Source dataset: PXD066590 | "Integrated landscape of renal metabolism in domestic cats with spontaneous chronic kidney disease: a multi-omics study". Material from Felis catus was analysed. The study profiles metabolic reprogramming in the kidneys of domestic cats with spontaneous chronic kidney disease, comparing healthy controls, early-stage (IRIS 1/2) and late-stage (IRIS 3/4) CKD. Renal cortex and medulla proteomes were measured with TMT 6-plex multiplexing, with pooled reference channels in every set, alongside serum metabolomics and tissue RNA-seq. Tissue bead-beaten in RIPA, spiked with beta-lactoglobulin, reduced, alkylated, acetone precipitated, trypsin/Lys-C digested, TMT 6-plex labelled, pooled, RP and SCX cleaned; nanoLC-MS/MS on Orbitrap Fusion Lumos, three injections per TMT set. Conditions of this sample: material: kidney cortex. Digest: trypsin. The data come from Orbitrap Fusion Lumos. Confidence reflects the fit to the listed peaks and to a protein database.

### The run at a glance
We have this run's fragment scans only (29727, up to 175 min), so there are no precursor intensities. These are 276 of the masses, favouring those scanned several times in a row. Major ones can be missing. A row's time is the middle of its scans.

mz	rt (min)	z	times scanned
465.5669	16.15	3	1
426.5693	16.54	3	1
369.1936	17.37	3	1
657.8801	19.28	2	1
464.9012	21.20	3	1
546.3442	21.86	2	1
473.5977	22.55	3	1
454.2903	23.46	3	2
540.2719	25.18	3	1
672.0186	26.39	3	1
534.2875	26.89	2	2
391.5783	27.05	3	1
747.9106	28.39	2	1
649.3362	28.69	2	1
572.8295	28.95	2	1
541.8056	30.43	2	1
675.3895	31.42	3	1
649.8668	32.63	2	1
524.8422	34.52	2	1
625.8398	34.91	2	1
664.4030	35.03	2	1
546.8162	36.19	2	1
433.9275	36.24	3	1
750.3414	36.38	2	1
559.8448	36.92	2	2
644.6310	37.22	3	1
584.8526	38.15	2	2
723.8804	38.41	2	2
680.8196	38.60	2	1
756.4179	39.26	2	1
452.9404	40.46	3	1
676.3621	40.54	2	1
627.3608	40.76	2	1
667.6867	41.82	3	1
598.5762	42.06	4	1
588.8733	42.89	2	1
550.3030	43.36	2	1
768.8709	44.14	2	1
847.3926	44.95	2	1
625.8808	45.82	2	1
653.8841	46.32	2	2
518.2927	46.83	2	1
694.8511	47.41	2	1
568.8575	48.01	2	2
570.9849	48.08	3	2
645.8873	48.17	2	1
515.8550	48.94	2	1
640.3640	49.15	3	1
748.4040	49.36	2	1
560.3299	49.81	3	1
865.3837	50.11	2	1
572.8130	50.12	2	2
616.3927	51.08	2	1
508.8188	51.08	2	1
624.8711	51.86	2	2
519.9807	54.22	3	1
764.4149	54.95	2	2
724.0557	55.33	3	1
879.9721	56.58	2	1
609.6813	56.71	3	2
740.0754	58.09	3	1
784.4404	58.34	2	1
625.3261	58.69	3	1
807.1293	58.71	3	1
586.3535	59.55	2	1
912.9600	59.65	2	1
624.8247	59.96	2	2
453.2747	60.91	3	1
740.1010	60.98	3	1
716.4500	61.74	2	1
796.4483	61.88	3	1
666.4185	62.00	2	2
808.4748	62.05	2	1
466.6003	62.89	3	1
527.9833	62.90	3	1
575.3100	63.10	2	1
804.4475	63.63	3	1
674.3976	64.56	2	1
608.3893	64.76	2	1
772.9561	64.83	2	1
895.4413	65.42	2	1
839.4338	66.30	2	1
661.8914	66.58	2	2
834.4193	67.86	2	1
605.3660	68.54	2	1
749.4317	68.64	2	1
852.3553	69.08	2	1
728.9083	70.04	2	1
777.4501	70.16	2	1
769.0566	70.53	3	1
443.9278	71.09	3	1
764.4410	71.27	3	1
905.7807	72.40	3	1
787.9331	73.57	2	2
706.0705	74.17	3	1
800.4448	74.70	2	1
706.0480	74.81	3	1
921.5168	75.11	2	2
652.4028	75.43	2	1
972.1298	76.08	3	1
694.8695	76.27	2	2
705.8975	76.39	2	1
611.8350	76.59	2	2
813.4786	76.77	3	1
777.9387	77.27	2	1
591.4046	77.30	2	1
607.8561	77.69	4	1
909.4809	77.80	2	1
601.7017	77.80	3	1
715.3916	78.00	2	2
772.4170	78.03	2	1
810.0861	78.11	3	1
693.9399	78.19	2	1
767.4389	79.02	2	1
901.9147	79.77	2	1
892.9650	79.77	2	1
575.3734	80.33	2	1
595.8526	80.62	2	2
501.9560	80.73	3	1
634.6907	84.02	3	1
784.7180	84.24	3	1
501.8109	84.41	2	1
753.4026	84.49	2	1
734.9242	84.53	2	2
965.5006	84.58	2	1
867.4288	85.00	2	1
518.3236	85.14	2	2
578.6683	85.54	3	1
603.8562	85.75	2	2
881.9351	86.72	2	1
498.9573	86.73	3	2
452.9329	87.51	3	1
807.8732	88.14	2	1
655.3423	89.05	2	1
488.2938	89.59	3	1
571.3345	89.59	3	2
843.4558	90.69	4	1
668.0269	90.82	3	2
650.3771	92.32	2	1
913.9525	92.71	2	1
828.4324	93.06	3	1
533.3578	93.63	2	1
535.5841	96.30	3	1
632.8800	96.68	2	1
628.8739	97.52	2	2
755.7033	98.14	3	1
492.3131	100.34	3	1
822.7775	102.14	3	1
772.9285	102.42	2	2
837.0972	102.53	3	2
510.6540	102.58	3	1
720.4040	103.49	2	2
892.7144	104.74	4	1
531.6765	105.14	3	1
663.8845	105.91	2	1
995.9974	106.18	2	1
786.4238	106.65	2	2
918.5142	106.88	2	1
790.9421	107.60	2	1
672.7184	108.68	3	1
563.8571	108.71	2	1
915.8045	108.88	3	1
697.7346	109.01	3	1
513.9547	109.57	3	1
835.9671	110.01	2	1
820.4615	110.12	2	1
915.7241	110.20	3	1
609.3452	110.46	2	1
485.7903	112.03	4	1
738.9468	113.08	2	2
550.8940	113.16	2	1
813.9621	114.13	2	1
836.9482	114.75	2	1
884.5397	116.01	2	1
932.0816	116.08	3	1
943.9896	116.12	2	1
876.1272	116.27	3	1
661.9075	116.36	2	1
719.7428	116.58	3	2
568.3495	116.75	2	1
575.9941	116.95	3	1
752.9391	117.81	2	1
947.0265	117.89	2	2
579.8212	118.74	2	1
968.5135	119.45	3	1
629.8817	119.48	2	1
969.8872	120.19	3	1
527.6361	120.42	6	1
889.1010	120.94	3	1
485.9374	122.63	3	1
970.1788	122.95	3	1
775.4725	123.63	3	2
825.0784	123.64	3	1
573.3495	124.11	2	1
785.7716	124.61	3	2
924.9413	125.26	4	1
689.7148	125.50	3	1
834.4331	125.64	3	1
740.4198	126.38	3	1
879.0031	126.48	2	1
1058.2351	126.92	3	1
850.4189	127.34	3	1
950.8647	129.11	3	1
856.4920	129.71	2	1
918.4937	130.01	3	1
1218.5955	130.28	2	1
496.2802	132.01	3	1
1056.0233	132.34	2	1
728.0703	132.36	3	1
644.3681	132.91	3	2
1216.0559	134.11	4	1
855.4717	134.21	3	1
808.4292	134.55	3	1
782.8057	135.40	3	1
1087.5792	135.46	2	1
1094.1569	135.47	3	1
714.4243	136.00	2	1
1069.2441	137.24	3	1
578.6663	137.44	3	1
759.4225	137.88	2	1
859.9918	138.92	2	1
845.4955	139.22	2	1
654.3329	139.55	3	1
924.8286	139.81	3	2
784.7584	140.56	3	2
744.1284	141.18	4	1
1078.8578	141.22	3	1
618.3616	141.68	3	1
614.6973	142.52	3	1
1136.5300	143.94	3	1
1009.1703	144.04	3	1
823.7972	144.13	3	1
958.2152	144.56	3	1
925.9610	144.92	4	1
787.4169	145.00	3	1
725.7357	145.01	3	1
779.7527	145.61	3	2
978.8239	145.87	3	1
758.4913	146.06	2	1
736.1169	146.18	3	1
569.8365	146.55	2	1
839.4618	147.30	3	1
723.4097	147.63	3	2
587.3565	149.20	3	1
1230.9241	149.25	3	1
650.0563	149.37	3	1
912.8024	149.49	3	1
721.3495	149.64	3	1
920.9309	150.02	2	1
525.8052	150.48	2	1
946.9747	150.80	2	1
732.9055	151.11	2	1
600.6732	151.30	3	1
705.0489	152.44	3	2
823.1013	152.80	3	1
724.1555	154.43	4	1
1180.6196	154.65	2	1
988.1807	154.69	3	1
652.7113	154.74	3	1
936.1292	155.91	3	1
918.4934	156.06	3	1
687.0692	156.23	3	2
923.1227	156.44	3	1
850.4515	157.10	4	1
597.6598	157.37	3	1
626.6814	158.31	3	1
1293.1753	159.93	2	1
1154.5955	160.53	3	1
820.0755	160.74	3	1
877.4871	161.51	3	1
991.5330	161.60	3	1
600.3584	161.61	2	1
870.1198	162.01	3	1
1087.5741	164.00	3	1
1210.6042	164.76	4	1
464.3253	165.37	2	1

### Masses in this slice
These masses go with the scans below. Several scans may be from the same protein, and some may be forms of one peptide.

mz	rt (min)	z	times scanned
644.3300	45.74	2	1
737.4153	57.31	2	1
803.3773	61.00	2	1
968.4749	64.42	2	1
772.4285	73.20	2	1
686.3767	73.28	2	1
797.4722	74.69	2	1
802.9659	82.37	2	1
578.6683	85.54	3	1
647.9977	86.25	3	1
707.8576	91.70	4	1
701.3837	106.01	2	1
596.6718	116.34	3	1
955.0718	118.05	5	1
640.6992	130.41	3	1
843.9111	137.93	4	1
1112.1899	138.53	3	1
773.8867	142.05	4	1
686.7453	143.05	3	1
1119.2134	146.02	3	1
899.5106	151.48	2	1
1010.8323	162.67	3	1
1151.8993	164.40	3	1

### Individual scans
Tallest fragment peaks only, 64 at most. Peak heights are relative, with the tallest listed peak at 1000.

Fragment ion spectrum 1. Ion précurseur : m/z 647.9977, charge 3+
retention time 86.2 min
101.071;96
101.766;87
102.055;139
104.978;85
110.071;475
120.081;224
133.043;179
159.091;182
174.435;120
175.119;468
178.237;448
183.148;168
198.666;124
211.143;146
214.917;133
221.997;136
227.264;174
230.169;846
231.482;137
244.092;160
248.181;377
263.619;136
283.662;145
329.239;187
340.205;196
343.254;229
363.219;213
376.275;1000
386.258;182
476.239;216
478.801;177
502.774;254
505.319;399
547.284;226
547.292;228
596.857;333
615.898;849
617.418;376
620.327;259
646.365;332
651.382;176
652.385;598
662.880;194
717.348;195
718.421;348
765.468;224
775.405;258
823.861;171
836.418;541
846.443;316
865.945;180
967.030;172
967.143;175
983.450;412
Proposed peptide: [TMT6plex]-STTTTDM[Oxidation]IAEVGPAFR [0.90]
Source protein: ATP-dependent (S)-NAD(P)H-hydrate dehydratase (CARKD, A0ABI7WHA6)
Peak assignments:
m/z 102.06: immonium E
m/z 120.08: immonium F
m/z 175.12: y1
m/z 230.17: whole tag
m/z 547.29: y5
m/z 646.37: y6
m/z 775.41: y7
m/z 836.42: b6
m/z 846.44: y8
m/z 983.45: b7

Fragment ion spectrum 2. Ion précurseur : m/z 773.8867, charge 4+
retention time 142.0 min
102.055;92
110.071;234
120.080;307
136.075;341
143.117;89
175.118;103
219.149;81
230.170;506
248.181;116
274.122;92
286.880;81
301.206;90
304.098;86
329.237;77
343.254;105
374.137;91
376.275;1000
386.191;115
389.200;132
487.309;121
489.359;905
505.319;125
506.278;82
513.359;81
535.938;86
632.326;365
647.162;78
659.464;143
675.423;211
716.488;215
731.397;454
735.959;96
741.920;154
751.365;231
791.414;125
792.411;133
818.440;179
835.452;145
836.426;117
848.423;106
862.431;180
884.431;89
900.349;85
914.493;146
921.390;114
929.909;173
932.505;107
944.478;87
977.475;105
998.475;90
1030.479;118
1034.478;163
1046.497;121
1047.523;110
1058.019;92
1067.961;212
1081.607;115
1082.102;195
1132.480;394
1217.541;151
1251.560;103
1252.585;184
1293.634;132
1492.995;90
Proposed peptide: [TMT6plex]-C[Carbamidomethyl]IEVMGDGC[Carbamidomethyl]LNNEHFEELGGILK[TMT6plex] [0.99]
Source protein: Importin N-terminal domain-containing protein (IPO5, A0ABI7YHW3)
Peak assignments:
m/z 102.06: immonium E
m/z 110.07: immonium H
m/z 120.08: immonium F
m/z 230.17: whole tag
m/z 274.12: int(C[Carbamidomethyl]L)
m/z 304.10: int(MGD)
m/z 376.28: y1
m/z 489.36: y2
m/z 632.33: b3
m/z 659.46: y4
m/z 716.49: y5
m/z 731.40: b4
m/z 741.92: y11-H2O(2+)
m/z 862.43: b5
m/z 921.39: b14-NH3(2+)
m/z 929.91: b14(2+)
m/z 1034.48: b7
m/z 1067.96: b16(2+)
m/z 1132.48: b17(2+)
m/z 1217.54: b19(2+)

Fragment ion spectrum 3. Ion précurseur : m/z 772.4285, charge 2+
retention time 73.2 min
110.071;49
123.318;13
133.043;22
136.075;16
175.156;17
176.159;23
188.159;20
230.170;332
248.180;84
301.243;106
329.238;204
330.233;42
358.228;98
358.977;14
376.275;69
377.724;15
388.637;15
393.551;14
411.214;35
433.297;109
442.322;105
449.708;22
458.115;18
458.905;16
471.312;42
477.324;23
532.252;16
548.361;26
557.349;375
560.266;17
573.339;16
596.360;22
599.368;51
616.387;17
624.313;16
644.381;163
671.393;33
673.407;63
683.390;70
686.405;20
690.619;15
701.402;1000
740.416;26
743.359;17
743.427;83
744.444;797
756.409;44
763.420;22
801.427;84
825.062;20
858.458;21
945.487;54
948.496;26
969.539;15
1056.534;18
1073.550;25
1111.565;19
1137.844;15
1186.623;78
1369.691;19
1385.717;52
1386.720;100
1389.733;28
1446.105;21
Proposed peptide: [TMT6plex]-QLQSDFYGK[TMT6plex] [0.99]
Source protein: Early endosome antigen 1 (EEA1, A0ABI7XHW7)
Peak assignments:
m/z 136.08: immonium Y
m/z 230.17: whole tag
m/z 330.23: a1
m/z 358.23: b1
m/z 376.28: y1
m/z 433.30: y2
m/z 471.31: b2
m/z 596.36: y3
m/z 599.37: b3
m/z 686.41: b4
m/z 743.43: y4
m/z 763.42: prec-H2O(2+)
m/z 801.43: b5
m/z 858.46: y5
m/z 945.49: y6
m/z 948.50: b6
m/z 1073.55: y7
m/z 1111.57: b7
m/z 1186.62: y8

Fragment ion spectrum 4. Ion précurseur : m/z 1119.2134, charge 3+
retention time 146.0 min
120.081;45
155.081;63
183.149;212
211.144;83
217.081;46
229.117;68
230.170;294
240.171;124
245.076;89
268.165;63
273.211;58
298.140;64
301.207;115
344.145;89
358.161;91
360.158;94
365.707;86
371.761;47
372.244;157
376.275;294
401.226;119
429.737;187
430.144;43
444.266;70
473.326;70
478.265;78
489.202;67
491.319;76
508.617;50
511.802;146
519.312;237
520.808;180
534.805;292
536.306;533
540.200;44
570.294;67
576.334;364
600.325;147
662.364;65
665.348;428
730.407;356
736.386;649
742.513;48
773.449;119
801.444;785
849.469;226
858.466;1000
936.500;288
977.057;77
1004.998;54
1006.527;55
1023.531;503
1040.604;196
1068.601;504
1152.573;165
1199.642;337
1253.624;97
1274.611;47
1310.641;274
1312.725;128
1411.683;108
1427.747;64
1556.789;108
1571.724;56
Proposed peptide: [TMT6plex]-AAFGPGAGPIMLDEVEC[Carbamidomethyl]TGTESSLAEC[Carbamidomethyl]K[TMT6plex] [0.99]
Source protein: Galectin-3-binding protein (LGALS3BP, A0ABI7Y9R3)
Peak assignments:
m/z 120.08: immonium F
m/z 155.08: int(GP)
m/z 183.15: int(PI-CO)
m/z 211.14: int(PI)
m/z 217.08: int(ES)
m/z 229.12: int(LD)
m/z 230.17: whole tag
m/z 245.08: int(DE)
m/z 268.17: int(GPI)
m/z 273.21: a1
m/z 301.21: b1
m/z 344.15: int(DEV)
m/z 358.16: int(LDE)
m/z 360.16: int(MLD)
m/z 372.24: b2
m/z 376.28: y1
m/z 489.20: int(MLDE)
m/z 491.32: a3
m/z 519.31: b3
m/z 536.31: y2
m/z 570.29: int(PIMLD)
m/z 576.33: b4
m/z 665.35: y3
m/z 730.41: b6
m/z 736.39: y4
m/z 773.45: a7
m/z 801.44: b7
m/z 849.47: y5
m/z 858.47: b8
m/z 936.50: y6
m/z 1023.53: y7
m/z 1040.60: a10
m/z 1068.60: b10
m/z 1152.57: y8
m/z 1199.64: b11
m/z 1253.62: y9
m/z 1310.64: y10
m/z 1312.73: b12
m/z 1411.68: y11
m/z 1427.75: b13
m/z 1556.79: b14
m/z 1571.72: y12

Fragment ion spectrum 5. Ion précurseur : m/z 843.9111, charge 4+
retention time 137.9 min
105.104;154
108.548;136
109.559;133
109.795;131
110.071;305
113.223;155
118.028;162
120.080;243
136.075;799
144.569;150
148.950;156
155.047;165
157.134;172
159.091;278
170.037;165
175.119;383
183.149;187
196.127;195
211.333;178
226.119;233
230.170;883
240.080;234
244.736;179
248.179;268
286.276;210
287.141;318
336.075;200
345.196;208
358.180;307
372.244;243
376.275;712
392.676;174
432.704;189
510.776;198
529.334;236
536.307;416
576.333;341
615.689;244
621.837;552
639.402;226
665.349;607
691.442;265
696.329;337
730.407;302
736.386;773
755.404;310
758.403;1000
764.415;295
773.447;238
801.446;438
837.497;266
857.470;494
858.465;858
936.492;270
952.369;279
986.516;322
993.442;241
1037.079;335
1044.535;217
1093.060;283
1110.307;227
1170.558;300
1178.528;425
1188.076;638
Proposed peptide: [TMT6plex]-AAFGPGAGPIM[Oxidation]LDEVEC[Carbamidomethyl]TGTESSLAEC[Carbamidomethyl]K[TMT6plex] isolated at M+1 [0.90]
Source protein: Galectin-3-binding protein (LGALS3BP, A0ABI7Y9R3)
Peak assignments:
m/z 120.08: immonium F
m/z 226.12: int(PGA)
m/z 230.17: whole tag
m/z 358.18: int(PIM[Oxidation])
m/z 372.24: b2
m/z 376.28: y1
m/z 536.31: y2
m/z 576.33: b4
m/z 665.35: y3
m/z 730.41: b6
m/z 736.39: y4
m/z 773.45: a7
m/z 801.45: b7
m/z 858.47: b8

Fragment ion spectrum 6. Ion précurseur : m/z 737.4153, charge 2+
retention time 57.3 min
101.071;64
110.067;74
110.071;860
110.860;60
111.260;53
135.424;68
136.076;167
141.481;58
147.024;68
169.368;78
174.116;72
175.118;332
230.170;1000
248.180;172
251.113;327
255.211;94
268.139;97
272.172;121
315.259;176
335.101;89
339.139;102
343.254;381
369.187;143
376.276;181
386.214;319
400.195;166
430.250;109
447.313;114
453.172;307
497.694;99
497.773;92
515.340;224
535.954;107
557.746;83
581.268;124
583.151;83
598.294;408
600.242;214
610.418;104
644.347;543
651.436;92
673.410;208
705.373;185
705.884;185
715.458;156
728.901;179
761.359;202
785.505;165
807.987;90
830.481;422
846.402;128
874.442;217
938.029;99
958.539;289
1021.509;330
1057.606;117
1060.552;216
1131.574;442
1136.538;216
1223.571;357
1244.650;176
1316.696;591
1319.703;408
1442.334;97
Proposed peptide: [TMT6plex]-LATLSDQVNQR [0.99]
Source protein: Myosin XVIIIA (MYO18A, A0ABI8AK07)
Peak assignments:
m/z 101.07: immonium Q
m/z 175.12: y1
m/z 230.17: whole tag
m/z 315.26: a1
m/z 343.25: b1
m/z 400.20: y3-NH3
m/z 515.34: b3
m/z 610.42: b4-H2O
m/z 644.35: y5
m/z 715.46: b5
m/z 728.90: prec-NH3(2+)
m/z 830.48: b6
m/z 846.40: y7
m/z 958.54: b7
m/z 1057.61: b8
m/z 1131.57: y10

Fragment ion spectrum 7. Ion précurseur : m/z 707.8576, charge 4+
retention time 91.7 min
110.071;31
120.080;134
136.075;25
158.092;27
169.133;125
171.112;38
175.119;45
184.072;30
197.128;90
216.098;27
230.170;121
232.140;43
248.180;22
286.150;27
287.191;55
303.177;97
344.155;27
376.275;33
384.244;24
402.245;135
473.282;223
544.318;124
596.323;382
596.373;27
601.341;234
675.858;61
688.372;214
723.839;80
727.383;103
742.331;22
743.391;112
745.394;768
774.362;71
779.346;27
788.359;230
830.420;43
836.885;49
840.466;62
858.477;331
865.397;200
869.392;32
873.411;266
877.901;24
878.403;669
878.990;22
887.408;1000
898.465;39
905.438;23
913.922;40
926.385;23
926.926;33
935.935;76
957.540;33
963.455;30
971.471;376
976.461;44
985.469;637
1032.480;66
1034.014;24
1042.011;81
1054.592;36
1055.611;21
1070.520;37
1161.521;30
Proposed peptide: [TMT6plex]-GPPDFSSDEEREPTPVLGSGAAVAGR isolated at M+1 [0.99]
Source protein: Thymopoietin (TMPO, A0ABI7Z763)
Peak assignments:
m/z 120.08: immonium F
m/z 158.09: y1-NH3
m/z 169.13: int(PV-CO)
m/z 171.11: int(LG)
m/z 175.12: y1
m/z 197.13: int(PV)
m/z 216.10: int(SGA)
m/z 230.17: whole tag
m/z 232.14: y2
m/z 286.15: y3-NH3
m/z 287.19: b1
m/z 303.18: y3
m/z 384.24: b2
m/z 402.25: y4
m/z 473.28: y5
m/z 544.32: y6
m/z 596.32: b4
m/z 601.34: y7
m/z 688.37: y8
m/z 723.84: b11(2+)
m/z 727.38: y9-H2O
m/z 743.39: b5
m/z 745.39: y9
m/z 779.35: b12-H2O(2+)
m/z 788.36: b12(2+)
m/z 830.42: b6
m/z 836.89: b13(2+)
m/z 840.47: y10-H2O
m/z 858.48: y10
m/z 878.40: b14-H2O(2+)
m/z 887.41: b14(2+)
m/z 898.47: y18(2+)
m/z 926.93: b15-H2O(2+)
m/z 935.94: b15(2+)
m/z 957.54: y11
m/z 976.46: b16-H2O(2+)
m/z 985.47: b16(2+)
m/z 1032.48: b8
m/z 1034.01: y21-H2O(2+)
m/z 1042.01: b17(2+)
m/z 1054.59: y12
m/z 1070.52: b18(2+)
m/z 1161.52: b9

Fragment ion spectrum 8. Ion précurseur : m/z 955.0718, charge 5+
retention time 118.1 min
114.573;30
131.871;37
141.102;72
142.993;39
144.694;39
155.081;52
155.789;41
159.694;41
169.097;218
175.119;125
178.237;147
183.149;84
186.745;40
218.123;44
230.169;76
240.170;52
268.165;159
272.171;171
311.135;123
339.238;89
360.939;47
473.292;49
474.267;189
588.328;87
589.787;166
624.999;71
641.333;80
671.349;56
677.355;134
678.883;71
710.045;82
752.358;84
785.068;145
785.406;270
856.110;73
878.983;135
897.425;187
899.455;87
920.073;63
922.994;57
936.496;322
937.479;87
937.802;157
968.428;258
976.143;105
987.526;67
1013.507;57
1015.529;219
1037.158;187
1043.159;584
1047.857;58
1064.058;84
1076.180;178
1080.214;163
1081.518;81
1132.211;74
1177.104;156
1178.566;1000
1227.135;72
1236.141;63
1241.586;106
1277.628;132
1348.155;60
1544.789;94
Proposed peptide: [TMT6plex]-RSDGK[TMT6plex]PEQATVEDTGPPEVNEDDSDVPAVVPLSEYDAVER isolated at M+1 [0.90]
Source protein: A kinase-anchoring proteins AKAP-5 and AKAP-12 calmodulin (CaM)-binding domain-containing protein (AKAP12, A0ABI7Y1Y1)
Peak assignments:
m/z 141.10: int(PA-CO)
m/z 155.08: int(GP)
m/z 169.10: int(PA)
m/z 175.12: y1
m/z 230.17: whole tag
m/z 268.17: int(VPA)
m/z 474.27: y4
m/z 588.33: b3
m/z 589.79: y10(2+)
m/z 677.36: b15(3+)
m/z 678.88: b8(2+)
m/z 752.36: y6
m/z 785.07: b18(3+)
m/z 785.41: b18(3+) iso1
m/z 856.11: b20(3+)
m/z 878.98: b12(2+)
m/z 936.50: b13(2+)
m/z 968.43: y8
m/z 1015.53: b15(2+)
m/z 1043.16: b25(3+)
m/z 1064.06: b16(2+)
m/z 1076.18: b26(3+)
m/z 1081.52: y9
m/z 1132.21: b28(3+)
m/z 1177.10: b18(2+)
m/z 1178.57: y10
m/z 1277.63: y11
m/z 1544.79: y14

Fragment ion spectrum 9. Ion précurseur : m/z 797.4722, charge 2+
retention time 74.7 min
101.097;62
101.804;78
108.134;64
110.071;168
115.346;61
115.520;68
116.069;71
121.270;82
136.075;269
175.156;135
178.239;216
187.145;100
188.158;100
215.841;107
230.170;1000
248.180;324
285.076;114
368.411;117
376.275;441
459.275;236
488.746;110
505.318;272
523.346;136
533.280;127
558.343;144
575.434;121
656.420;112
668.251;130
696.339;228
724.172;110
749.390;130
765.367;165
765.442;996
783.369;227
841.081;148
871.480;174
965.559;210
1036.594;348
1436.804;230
Proposed peptide: [TMT6plex]-TQVAGGQLSFK[TMT6plex] [0.99]
Source protein: Ran-GTPase activating protein 1 C-terminal domain-containing protein (RANGAP1, A0ABI8AEX2)
Peak assignments:
m/z 230.17: whole tag
m/z 376.28: y1
m/z 459.28: b2
m/z 523.35: y2
m/z 558.34: b3
m/z 871.48: b7
m/z 965.56: y7
m/z 1036.59: y8

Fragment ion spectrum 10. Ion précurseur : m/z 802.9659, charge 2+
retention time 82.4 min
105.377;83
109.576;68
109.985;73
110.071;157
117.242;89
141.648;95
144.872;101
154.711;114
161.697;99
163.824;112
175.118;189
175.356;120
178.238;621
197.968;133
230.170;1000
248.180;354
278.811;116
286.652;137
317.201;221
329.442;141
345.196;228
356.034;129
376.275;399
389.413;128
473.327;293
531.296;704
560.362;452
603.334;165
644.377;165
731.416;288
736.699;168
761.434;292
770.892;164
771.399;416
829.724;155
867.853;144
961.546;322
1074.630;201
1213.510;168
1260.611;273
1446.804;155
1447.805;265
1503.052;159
Proposed peptide: [TMT6plex]-SVDISLGGSPSK[TMT6plex] [0.99]
Source protein: Pleckstrin homology domain containing A7 (PLEKHA5, A0ABI7XND1)
Peak assignments:
m/z 230.17: whole tag
m/z 317.20: b1
m/z 376.28: y1
m/z 531.30: b3
m/z 560.36: y3
m/z 644.38: b4
m/z 731.42: b5
m/z 761.43: y6
m/z 961.55: y8
m/z 1074.63: y9

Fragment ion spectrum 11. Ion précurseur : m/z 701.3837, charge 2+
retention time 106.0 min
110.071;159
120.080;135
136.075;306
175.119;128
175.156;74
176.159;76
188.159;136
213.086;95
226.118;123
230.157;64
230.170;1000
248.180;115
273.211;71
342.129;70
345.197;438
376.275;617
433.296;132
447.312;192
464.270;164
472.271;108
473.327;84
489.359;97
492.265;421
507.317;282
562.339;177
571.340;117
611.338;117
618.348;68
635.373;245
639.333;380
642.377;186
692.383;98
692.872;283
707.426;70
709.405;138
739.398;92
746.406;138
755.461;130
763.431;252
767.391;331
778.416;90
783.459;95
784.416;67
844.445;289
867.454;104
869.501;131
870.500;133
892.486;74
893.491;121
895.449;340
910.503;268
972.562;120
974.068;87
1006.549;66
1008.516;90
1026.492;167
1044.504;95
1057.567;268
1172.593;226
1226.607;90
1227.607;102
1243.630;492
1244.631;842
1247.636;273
Proposed peptide: [TMT6plex]-DFFQQMK[TMT6plex] [0.99]
Source protein: Glyoxylate and hydroxypyruvate reductase (GRHPR, A0ABI7WNE2)
Peak assignments:
m/z 120.08: immonium F
m/z 230.17: whole tag
m/z 345.20: b1
m/z 376.28: y1
m/z 464.27: a2
m/z 492.27: b2
m/z 507.32: y2
m/z 611.34: a3
m/z 618.35: y3-NH3
m/z 635.37: y3
m/z 639.33: b3
m/z 692.38: prec-H2O(2+)
m/z 692.87: prec-NH3(2+)
m/z 739.40: a4
m/z 746.41: y4-NH3
m/z 763.43: y4
m/z 767.39: b4
m/z 867.45: a5
m/z 895.45: b5
m/z 910.50: y5
m/z 1026.49: b6
m/z 1057.57: y6

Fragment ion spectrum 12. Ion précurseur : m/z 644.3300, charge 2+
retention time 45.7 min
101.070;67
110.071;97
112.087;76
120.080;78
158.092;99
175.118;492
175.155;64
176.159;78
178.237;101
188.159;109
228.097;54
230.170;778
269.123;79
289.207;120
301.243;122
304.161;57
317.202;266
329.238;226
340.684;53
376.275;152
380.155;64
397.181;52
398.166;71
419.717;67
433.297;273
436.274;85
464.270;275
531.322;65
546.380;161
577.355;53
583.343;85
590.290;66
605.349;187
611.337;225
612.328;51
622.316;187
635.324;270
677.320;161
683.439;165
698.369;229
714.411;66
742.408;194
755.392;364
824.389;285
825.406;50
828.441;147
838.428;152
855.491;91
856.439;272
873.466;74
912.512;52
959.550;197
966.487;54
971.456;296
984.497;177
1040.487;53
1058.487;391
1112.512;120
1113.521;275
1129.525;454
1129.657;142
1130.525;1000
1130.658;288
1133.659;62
Proposed peptide: [TMT6plex]-SFFSGTQER [0.99]
Source protein: VWFA domain-containing protein (ITGA1, A0ABI7XSL0)
Peak assignments:
m/z 101.07: immonium Q
m/z 112.09: immonium R-NH3
m/z 120.08: immonium F
m/z 158.09: y1-NH3
m/z 175.12: y1
m/z 230.17: whole tag
m/z 289.21: a1
m/z 304.16: y2
m/z 317.20: b1
m/z 436.27: a2
m/z 464.27: b2
m/z 583.34: a3
m/z 590.29: y5
m/z 611.34: b3
m/z 635.32: prec-H2O(2+)
m/z 677.32: y6
m/z 698.37: b4
m/z 755.39: b5
m/z 824.39: y7
m/z 828.44: a6
m/z 838.43: b6-H2O
m/z 856.44: b6
m/z 966.49: b7-H2O
m/z 971.46: y8
m/z 984.50: b7

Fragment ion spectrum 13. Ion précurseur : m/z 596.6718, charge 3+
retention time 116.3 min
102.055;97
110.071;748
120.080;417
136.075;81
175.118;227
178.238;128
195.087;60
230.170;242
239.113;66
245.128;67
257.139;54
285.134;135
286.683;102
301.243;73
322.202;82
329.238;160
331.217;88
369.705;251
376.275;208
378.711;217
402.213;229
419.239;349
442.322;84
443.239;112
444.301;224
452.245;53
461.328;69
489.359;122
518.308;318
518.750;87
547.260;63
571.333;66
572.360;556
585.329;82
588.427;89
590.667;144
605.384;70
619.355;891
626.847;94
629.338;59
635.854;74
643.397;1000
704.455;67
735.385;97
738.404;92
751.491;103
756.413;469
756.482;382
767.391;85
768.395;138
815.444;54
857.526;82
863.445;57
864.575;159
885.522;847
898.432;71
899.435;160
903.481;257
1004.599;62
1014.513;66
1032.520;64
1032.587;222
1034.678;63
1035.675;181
Proposed peptide: [TMT6plex]-TLQALEFHTVPFR [0.99]
Source protein: Galectin-3-binding protein (LGALS3BP, A0ABI7Y9R3)
Peak assignments:
m/z 102.06: immonium E
m/z 110.07: immonium H
m/z 120.08: immonium F
m/z 175.12: y1
m/z 230.17: whole tag
m/z 239.11: int(HT)
m/z 245.13: int(PF)
m/z 257.14: int(FH-CO)
m/z 285.13: int(FH)
m/z 331.22: b1
m/z 369.71: y6-H2O(2+)
m/z 378.71: y6(2+)
m/z 402.21: y3-NH3
m/z 419.24: y3
m/z 443.24: y7-H2O(2+)
m/z 444.30: b2
m/z 452.25: y7(2+)
m/z 518.31: y4
m/z 572.36: b3
m/z 585.33: b8(2+)
m/z 590.67: prec-H2O(3+)
m/z 619.36: y5
m/z 626.85: b9-H2O(2+)
m/z 635.85: b9(2+)
m/z 643.40: b4
m/z 738.40: y6-H2O
m/z 756.41: y6
m/z 756.48: b5
m/z 857.53: a6
m/z 885.52: b6
m/z 903.48: y7
m/z 1004.60: a7
m/z 1014.51: y8-H2O
m/z 1032.52: y8
m/z 1032.59: b7

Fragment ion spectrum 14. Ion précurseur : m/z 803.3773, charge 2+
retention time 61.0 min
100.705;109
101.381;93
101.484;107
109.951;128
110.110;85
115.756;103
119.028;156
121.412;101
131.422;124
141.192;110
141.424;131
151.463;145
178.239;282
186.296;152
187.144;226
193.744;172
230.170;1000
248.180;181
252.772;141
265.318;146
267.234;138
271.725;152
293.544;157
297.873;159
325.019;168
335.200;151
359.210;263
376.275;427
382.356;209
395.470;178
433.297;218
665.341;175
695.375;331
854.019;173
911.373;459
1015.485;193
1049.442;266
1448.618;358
Proposed peptide: [TMT6plex]-EGC[Carbamidomethyl]YGDMMGK[TMT6plex] [0.90]
Source protein: Versican core protein (VCAN, A0ABI7Z9G7)
Peak assignments:
m/z 230.17: whole tag
m/z 359.21: b1
m/z 376.28: y1
m/z 433.30: y2
m/z 695.38: y4
m/z 911.37: b6

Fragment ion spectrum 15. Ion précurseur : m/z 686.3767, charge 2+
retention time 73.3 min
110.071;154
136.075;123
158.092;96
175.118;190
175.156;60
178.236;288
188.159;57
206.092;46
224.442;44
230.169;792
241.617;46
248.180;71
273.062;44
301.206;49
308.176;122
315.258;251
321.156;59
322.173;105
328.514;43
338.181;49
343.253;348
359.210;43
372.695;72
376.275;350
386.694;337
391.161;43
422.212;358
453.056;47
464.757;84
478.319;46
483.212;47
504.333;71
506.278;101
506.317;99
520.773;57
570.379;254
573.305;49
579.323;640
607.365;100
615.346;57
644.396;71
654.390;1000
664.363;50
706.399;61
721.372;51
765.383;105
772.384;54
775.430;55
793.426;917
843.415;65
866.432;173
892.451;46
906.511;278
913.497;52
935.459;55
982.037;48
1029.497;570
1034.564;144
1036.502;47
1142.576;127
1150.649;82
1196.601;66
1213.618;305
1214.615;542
Proposed peptide: [TMT6plex]-IYTADIQYR [0.99]
Source protein: VWFA domain-containing protein (ITGA1, A0ABI7XSL0)
Peak assignments:
m/z 136.08: immonium Y
m/z 158.09: y1-NH3
m/z 175.12: y1
m/z 230.17: whole tag
m/z 315.26: a1
m/z 321.16: y2-NH3
m/z 338.18: y2
m/z 343.25: b1
m/z 478.32: a2
m/z 506.32: b2
m/z 579.32: y4
m/z 607.37: b3
m/z 765.38: y6
m/z 793.43: b5
m/z 866.43: y7
m/z 906.51: b6
m/z 1029.50: y8
m/z 1034.56: b7

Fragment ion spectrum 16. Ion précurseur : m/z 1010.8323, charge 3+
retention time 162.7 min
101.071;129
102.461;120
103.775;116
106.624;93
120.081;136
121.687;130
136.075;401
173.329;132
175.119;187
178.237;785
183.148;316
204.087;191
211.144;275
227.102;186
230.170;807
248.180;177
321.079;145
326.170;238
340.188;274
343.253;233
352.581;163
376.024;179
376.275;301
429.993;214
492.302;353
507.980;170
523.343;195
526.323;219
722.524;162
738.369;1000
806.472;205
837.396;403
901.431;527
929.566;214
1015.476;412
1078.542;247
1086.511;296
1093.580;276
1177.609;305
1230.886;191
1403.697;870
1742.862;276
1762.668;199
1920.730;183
Proposed peptide: [TMT6plex]-VYMDYNATTPLEPEVIQVMTEAMR [0.90]
Source protein: Selenocysteine lyase (SCLY, A0ABI7X0A7)
Peak assignments:
m/z 101.07: immonium Q
m/z 136.08: immonium Y
m/z 175.12: y1
m/z 183.15: int(PL-CO)
m/z 211.14: int(PL)
m/z 227.10: int(EP)
m/z 230.17: whole tag
m/z 326.17: int(PEV)
m/z 340.19: int(PLE)
m/z 492.30: b2
m/z 738.37: b4
m/z 837.40: y7
m/z 901.43: b5
m/z 1015.48: b6
m/z 1078.54: y9
m/z 1086.51: b7
m/z 1177.61: y10
m/z 1403.70: y12
m/z 1742.86: y15

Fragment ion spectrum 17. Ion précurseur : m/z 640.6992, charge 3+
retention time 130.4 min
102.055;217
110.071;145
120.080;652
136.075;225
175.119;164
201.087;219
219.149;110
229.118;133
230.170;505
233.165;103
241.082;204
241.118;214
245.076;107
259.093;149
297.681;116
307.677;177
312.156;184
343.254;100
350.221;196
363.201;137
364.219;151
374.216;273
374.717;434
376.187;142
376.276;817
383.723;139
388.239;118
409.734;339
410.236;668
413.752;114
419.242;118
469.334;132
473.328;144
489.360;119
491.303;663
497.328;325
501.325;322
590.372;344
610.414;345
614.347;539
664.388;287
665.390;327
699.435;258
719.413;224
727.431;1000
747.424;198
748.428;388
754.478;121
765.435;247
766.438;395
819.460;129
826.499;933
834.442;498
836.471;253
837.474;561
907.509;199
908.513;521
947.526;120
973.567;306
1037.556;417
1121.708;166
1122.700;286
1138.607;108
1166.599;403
Proposed peptide: [TMT6plex]-AQQGIVFLDEVDK[TMT6plex] [0.99]
Source protein: ClpX-type ZB domain-containing protein (CLPX, A0ABI7YHG1)
Peak assignments:
m/z 102.06: immonium E
m/z 120.08: immonium F
m/z 230.17: whole tag
m/z 376.19: int(FLD)
m/z 376.28: y1
m/z 491.30: y2
m/z 590.37: y3
m/z 614.35: b4
m/z 699.44: a5
m/z 719.41: y4
m/z 727.43: b5
m/z 826.50: b6
m/z 834.44: y5
m/z 947.53: y6
m/z 973.57: b7

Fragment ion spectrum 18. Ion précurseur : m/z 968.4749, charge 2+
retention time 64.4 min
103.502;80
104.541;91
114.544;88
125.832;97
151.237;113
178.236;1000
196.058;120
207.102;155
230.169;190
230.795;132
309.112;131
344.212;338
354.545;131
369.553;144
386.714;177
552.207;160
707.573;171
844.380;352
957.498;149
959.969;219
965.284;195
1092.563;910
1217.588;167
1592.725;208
Proposed peptide: [TMT6plex]-NPC[Carbamidomethyl]QDPYILTSENR [0.60]
Source protein: EGF-like domain-containing protein (EFEMP1, A0ABI7VR07), if the peptide is right
Peak assignments:
m/z 230.17: whole tag
m/z 344.21: b1
m/z 844.38: b5
m/z 959.97: prec-NH3(2+)
m/z 1092.56: y9
m/z 1217.59: b8
m/z 1592.73: y13

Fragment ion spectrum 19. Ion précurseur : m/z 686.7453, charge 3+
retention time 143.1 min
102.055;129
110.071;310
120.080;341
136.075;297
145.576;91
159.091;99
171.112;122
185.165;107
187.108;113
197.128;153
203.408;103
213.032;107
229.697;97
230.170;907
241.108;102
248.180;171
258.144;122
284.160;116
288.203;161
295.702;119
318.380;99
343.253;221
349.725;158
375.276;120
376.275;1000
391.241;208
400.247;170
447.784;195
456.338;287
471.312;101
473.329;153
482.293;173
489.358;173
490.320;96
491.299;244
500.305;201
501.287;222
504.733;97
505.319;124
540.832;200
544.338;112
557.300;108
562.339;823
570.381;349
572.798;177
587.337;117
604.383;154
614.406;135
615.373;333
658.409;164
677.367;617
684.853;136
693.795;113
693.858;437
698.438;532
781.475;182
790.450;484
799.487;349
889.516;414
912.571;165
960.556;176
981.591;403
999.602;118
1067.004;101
Proposed peptide: [TMT6plex]-QLVQTISVAVIDGEK[TMT6plex] [0.90]; else [TMT6plex]-LQVQTISVAVIDGEK[TMT6plex] [0.05]
These differ by one swap of neighbours.
Source protein: A kinase-anchoring proteins AKAP-5 and AKAP-12 calmodulin (CaM)-binding domain-containing protein (AKAP12, A0ABI7Y1Y1)
Peak assignments (first sequence):
m/z 102.06: immonium E
m/z 171.11: int(VA)
m/z 187.11: int(SV)
m/z 230.17: whole tag
m/z 258.14: int(SVA)
m/z 376.28: y1
m/z 471.31: b2
m/z 505.32: y2
m/z 562.34: y3
m/z 570.38: b3
m/z 677.37: y4
m/z 698.44: b4
m/z 781.48: b5-H2O
m/z 790.45: y5
m/z 799.49: b5
m/z 889.52: y6
m/z 912.57: b6
m/z 960.56: y7
m/z 981.59: b7-H2O
m/z 999.60: b7

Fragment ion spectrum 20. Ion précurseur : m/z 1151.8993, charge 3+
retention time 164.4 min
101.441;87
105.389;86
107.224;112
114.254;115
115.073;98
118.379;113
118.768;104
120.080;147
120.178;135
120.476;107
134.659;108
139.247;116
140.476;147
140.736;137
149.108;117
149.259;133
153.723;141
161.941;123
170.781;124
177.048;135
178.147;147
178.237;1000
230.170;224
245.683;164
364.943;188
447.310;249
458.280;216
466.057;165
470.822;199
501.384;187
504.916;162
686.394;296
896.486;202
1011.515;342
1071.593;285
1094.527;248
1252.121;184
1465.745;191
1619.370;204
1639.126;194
Proposed peptide: [TMT6plex]-LDLN[Deamidated]GNTLGEEGC[Carbamidomethyl]EQLQEVLDGFNMAK[TMT6plex] [0.60]
Source protein: Ran-GTPase activating protein 1 C-terminal domain-containing protein (RANGAP1, A0ABI8AEX2), if the peptide is right
Peak assignments:
m/z 120.08: immonium F
m/z 230.17: whole tag
m/z 447.31: y2
m/z 458.28: b2
m/z 686.39: b4
m/z 896.49: y6
m/z 1011.52: y7
m/z 1071.59: b8

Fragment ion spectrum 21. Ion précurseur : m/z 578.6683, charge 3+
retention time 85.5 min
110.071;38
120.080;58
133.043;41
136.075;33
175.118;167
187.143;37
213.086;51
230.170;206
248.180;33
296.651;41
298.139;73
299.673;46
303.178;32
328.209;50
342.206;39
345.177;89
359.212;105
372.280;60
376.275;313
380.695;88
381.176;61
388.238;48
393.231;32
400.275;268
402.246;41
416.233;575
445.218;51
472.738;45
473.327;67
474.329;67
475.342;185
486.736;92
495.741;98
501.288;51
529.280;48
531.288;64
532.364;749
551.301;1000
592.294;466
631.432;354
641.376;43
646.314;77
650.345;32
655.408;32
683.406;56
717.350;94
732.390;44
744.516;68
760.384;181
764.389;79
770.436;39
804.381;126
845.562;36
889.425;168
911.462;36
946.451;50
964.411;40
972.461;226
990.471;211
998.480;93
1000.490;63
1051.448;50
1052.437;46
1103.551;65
Proposed peptide: [TMT6plex]-TTC[Carbamidomethyl]PAETLVGVK[TMT6plex] [0.99]
Source protein: A kinase-anchoring proteins AKAP-5 and AKAP-12 calmodulin (CaM)-binding domain-containing protein (AKAP12, A0ABI7Y1Y1)
Peak assignments:
m/z 133.04: immonium C(cam)
m/z 230.17: whole tag
m/z 298.14: int(PAE)
m/z 376.28: y1
m/z 475.34: y2
m/z 532.36: y3
m/z 592.29: b3
m/z 631.43: y4
m/z 732.39: a5
m/z 744.52: y5
m/z 760.38: b5
m/z 845.56: y6
m/z 889.43: b6
m/z 972.46: b7-H2O
m/z 990.47: b7
m/z 1103.55: b8

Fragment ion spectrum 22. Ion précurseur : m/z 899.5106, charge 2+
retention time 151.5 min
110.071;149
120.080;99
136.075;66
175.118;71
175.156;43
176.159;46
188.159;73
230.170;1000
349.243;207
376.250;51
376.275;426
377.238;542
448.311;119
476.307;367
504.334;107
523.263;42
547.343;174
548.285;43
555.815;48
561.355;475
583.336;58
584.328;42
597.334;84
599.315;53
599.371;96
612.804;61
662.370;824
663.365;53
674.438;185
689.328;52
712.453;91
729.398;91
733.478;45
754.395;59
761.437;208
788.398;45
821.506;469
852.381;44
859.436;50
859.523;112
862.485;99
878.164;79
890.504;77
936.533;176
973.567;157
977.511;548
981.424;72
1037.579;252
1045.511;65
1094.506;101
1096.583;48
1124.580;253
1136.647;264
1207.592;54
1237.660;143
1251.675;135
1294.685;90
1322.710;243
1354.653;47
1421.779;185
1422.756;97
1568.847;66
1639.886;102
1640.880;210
Proposed peptide: [TMT6plex]-FVADVTDFLGQK[TMT6plex] [0.99]
Source protein: Galectin-3-binding protein (LGALS3BP, A0ABI7Y9R3)
Peak assignments:
m/z 120.08: immonium F
m/z 230.17: whole tag
m/z 349.24: a1
m/z 376.28: y1
m/z 377.24: b1
m/z 448.31: a2
m/z 476.31: b2
m/z 504.33: y2
m/z 547.34: b3
m/z 561.36: y3
m/z 662.37: b4
m/z 674.44: y4
m/z 761.44: b5
m/z 821.51: y5
m/z 862.49: b6
m/z 890.50: prec-H2O(2+)
m/z 936.53: y6
m/z 977.51: b7
m/z 1037.58: y7
m/z 1096.58: a8
m/z 1124.58: b8
m/z 1136.65: y8
m/z 1237.66: b9
m/z 1251.68: y9
m/z 1294.69: b10
m/z 1322.71: y10
m/z 1421.78: y11

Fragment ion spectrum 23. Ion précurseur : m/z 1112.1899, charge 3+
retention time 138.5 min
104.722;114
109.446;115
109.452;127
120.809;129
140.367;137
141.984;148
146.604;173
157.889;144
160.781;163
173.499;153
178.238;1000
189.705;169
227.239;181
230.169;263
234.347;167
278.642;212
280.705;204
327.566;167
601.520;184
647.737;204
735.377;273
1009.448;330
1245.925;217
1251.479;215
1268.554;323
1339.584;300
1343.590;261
Proposed peptide: [TMT6plex]-QFANSC[Carbamidomethyl]YQDPVTLQLAC[Carbamidomethyl]VC[Carbamidomethyl]NPGYVGSR isolated at M+1 [0.40]; else [TMT6plex]-QFANSC[Carbamidomethyl]YQDPVTLQ[Deamidated]LAC[Carbamidomethyl]VC[Carbamidomethyl]NPGYVGSR [0.15]
A deamidated peptide is hard to tell from a heavier isotope of the unmodified one.
Source protein: Laminin subunit beta 1 (LAMB1, A0ABI7X5Y1), if the peptide is right
Peak assignments (first sequence):
m/z 230.17: whole tag
m/z 735.38: y7
m/z 1009.45: y9
m/z 1268.55: y11
m/z 1339.58: y12
m/z 1343.59: b9

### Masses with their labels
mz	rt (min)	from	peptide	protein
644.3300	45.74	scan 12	[TMT6plex]-SFFSGTQER	ITGA1
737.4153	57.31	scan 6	[TMT6plex]-LATLSDQVNQR	MYO18A
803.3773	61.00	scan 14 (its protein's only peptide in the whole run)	[TMT6plex]-EGC[Carbamidomethyl]YGDMMGK[TMT6plex]	VCAN (rests on one peptide)
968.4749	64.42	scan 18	[TMT6plex]-NPC[Carbamidomethyl]QDPYILTSENR (uncertain)	EFEMP1, if the peptide is right
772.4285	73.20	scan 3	[TMT6plex]-QLQSDFYGK[TMT6plex]	EEA1
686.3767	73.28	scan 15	[TMT6plex]-IYTADIQYR	ITGA1
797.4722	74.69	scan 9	[TMT6plex]-TQVAGGQLSFK[TMT6plex]	RANGAP1
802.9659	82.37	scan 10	[TMT6plex]-SVDISLGGSPSK[TMT6plex]	PLEKHA5
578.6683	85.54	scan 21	[TMT6plex]-TTC[Carbamidomethyl]PAETLVGVK[TMT6plex]	AKAP12
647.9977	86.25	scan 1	[TMT6plex]-STTTTDM[Oxidation]IAEVGPAFR	CARKD
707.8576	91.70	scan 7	[TMT6plex]-GPPDFSSDEEREPTPVLGSGAAVAGR isolated at M+1	TMPO
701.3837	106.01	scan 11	[TMT6plex]-DFFQQMK[TMT6plex]	GRHPR
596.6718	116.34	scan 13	[TMT6plex]-TLQALEFHTVPFR	LGALS3BP
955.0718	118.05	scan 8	[TMT6plex]-RSDGK[TMT6plex]PEQATVEDTGPPEVNEDDSDVPAVVPLSEYDAVER isolated at M+1	AKAP12
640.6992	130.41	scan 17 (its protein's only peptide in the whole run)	[TMT6plex]-AQQGIVFLDEVDK[TMT6plex]	CLPX (rests on one peptide)
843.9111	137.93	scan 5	[TMT6plex]-AAFGPGAGPIM[Oxidation]LDEVEC[Carbamidomethyl]TGTESSLAEC[Carbamidomethyl]K[TMT6plex] isolated at M+1	LGALS3BP
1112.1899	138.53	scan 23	[TMT6plex]-QFANSC[Carbamidomethyl]YQDPVTLQLAC[Carbamidomethyl]VC[Carbamidomethyl]NPGYVGSR isolated at M+1 (only a guess)	LAMB1, if the peptide is right
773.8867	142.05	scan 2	[TMT6plex]-C[Carbamidomethyl]IEVMGDGC[Carbamidomethyl]LNNEHFEELGGILK[TMT6plex]	IPO5
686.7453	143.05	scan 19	[TMT6plex]-QLVQTISVAVIDGEK[TMT6plex]	AKAP12
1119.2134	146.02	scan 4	[TMT6plex]-AAFGPGAGPIMLDEVEC[Carbamidomethyl]TGTESSLAEC[Carbamidomethyl]K[TMT6plex]	LGALS3BP
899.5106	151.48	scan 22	[TMT6plex]-FVADVTDFLGQK[TMT6plex]	LGALS3BP
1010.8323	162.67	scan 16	[TMT6plex]-VYMDYNATTPLEPEVIQVMTEAMR	SCLY
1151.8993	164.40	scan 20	[TMT6plex]-LDLN[Deamidated]GNTLGEEGC[Carbamidomethyl]EQLQEVLDGFNMAK[TMT6plex] (uncertain)	RANGAP1, if the peptide is right

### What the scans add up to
- Scans 4, 5, 13 and 22: 3 peptides of Galectin-3-binding protein (LGALS3BP, A0ABI7Y9R3). These scans cover residues 77-104, 379-391 and 507-518 of its 562 residues.
- Scans 8, 19 and 21: 3 peptides of A kinase-anchoring proteins AKAP-5 and AKAP-12 calmodulin (CaM)-binding domain-containing protein (AKAP12, A0ABI7Y1Y1). These scans cover residues 712-751, 1036-1047 and 1271-1285 of its 1675 residues.
- Scans 12 and 15: 2 peptides of VWFA domain-containing protein (ITGA1, A0ABI7XSL0). These scans cover residues 725-733 and 745-753 of its 1190 residues.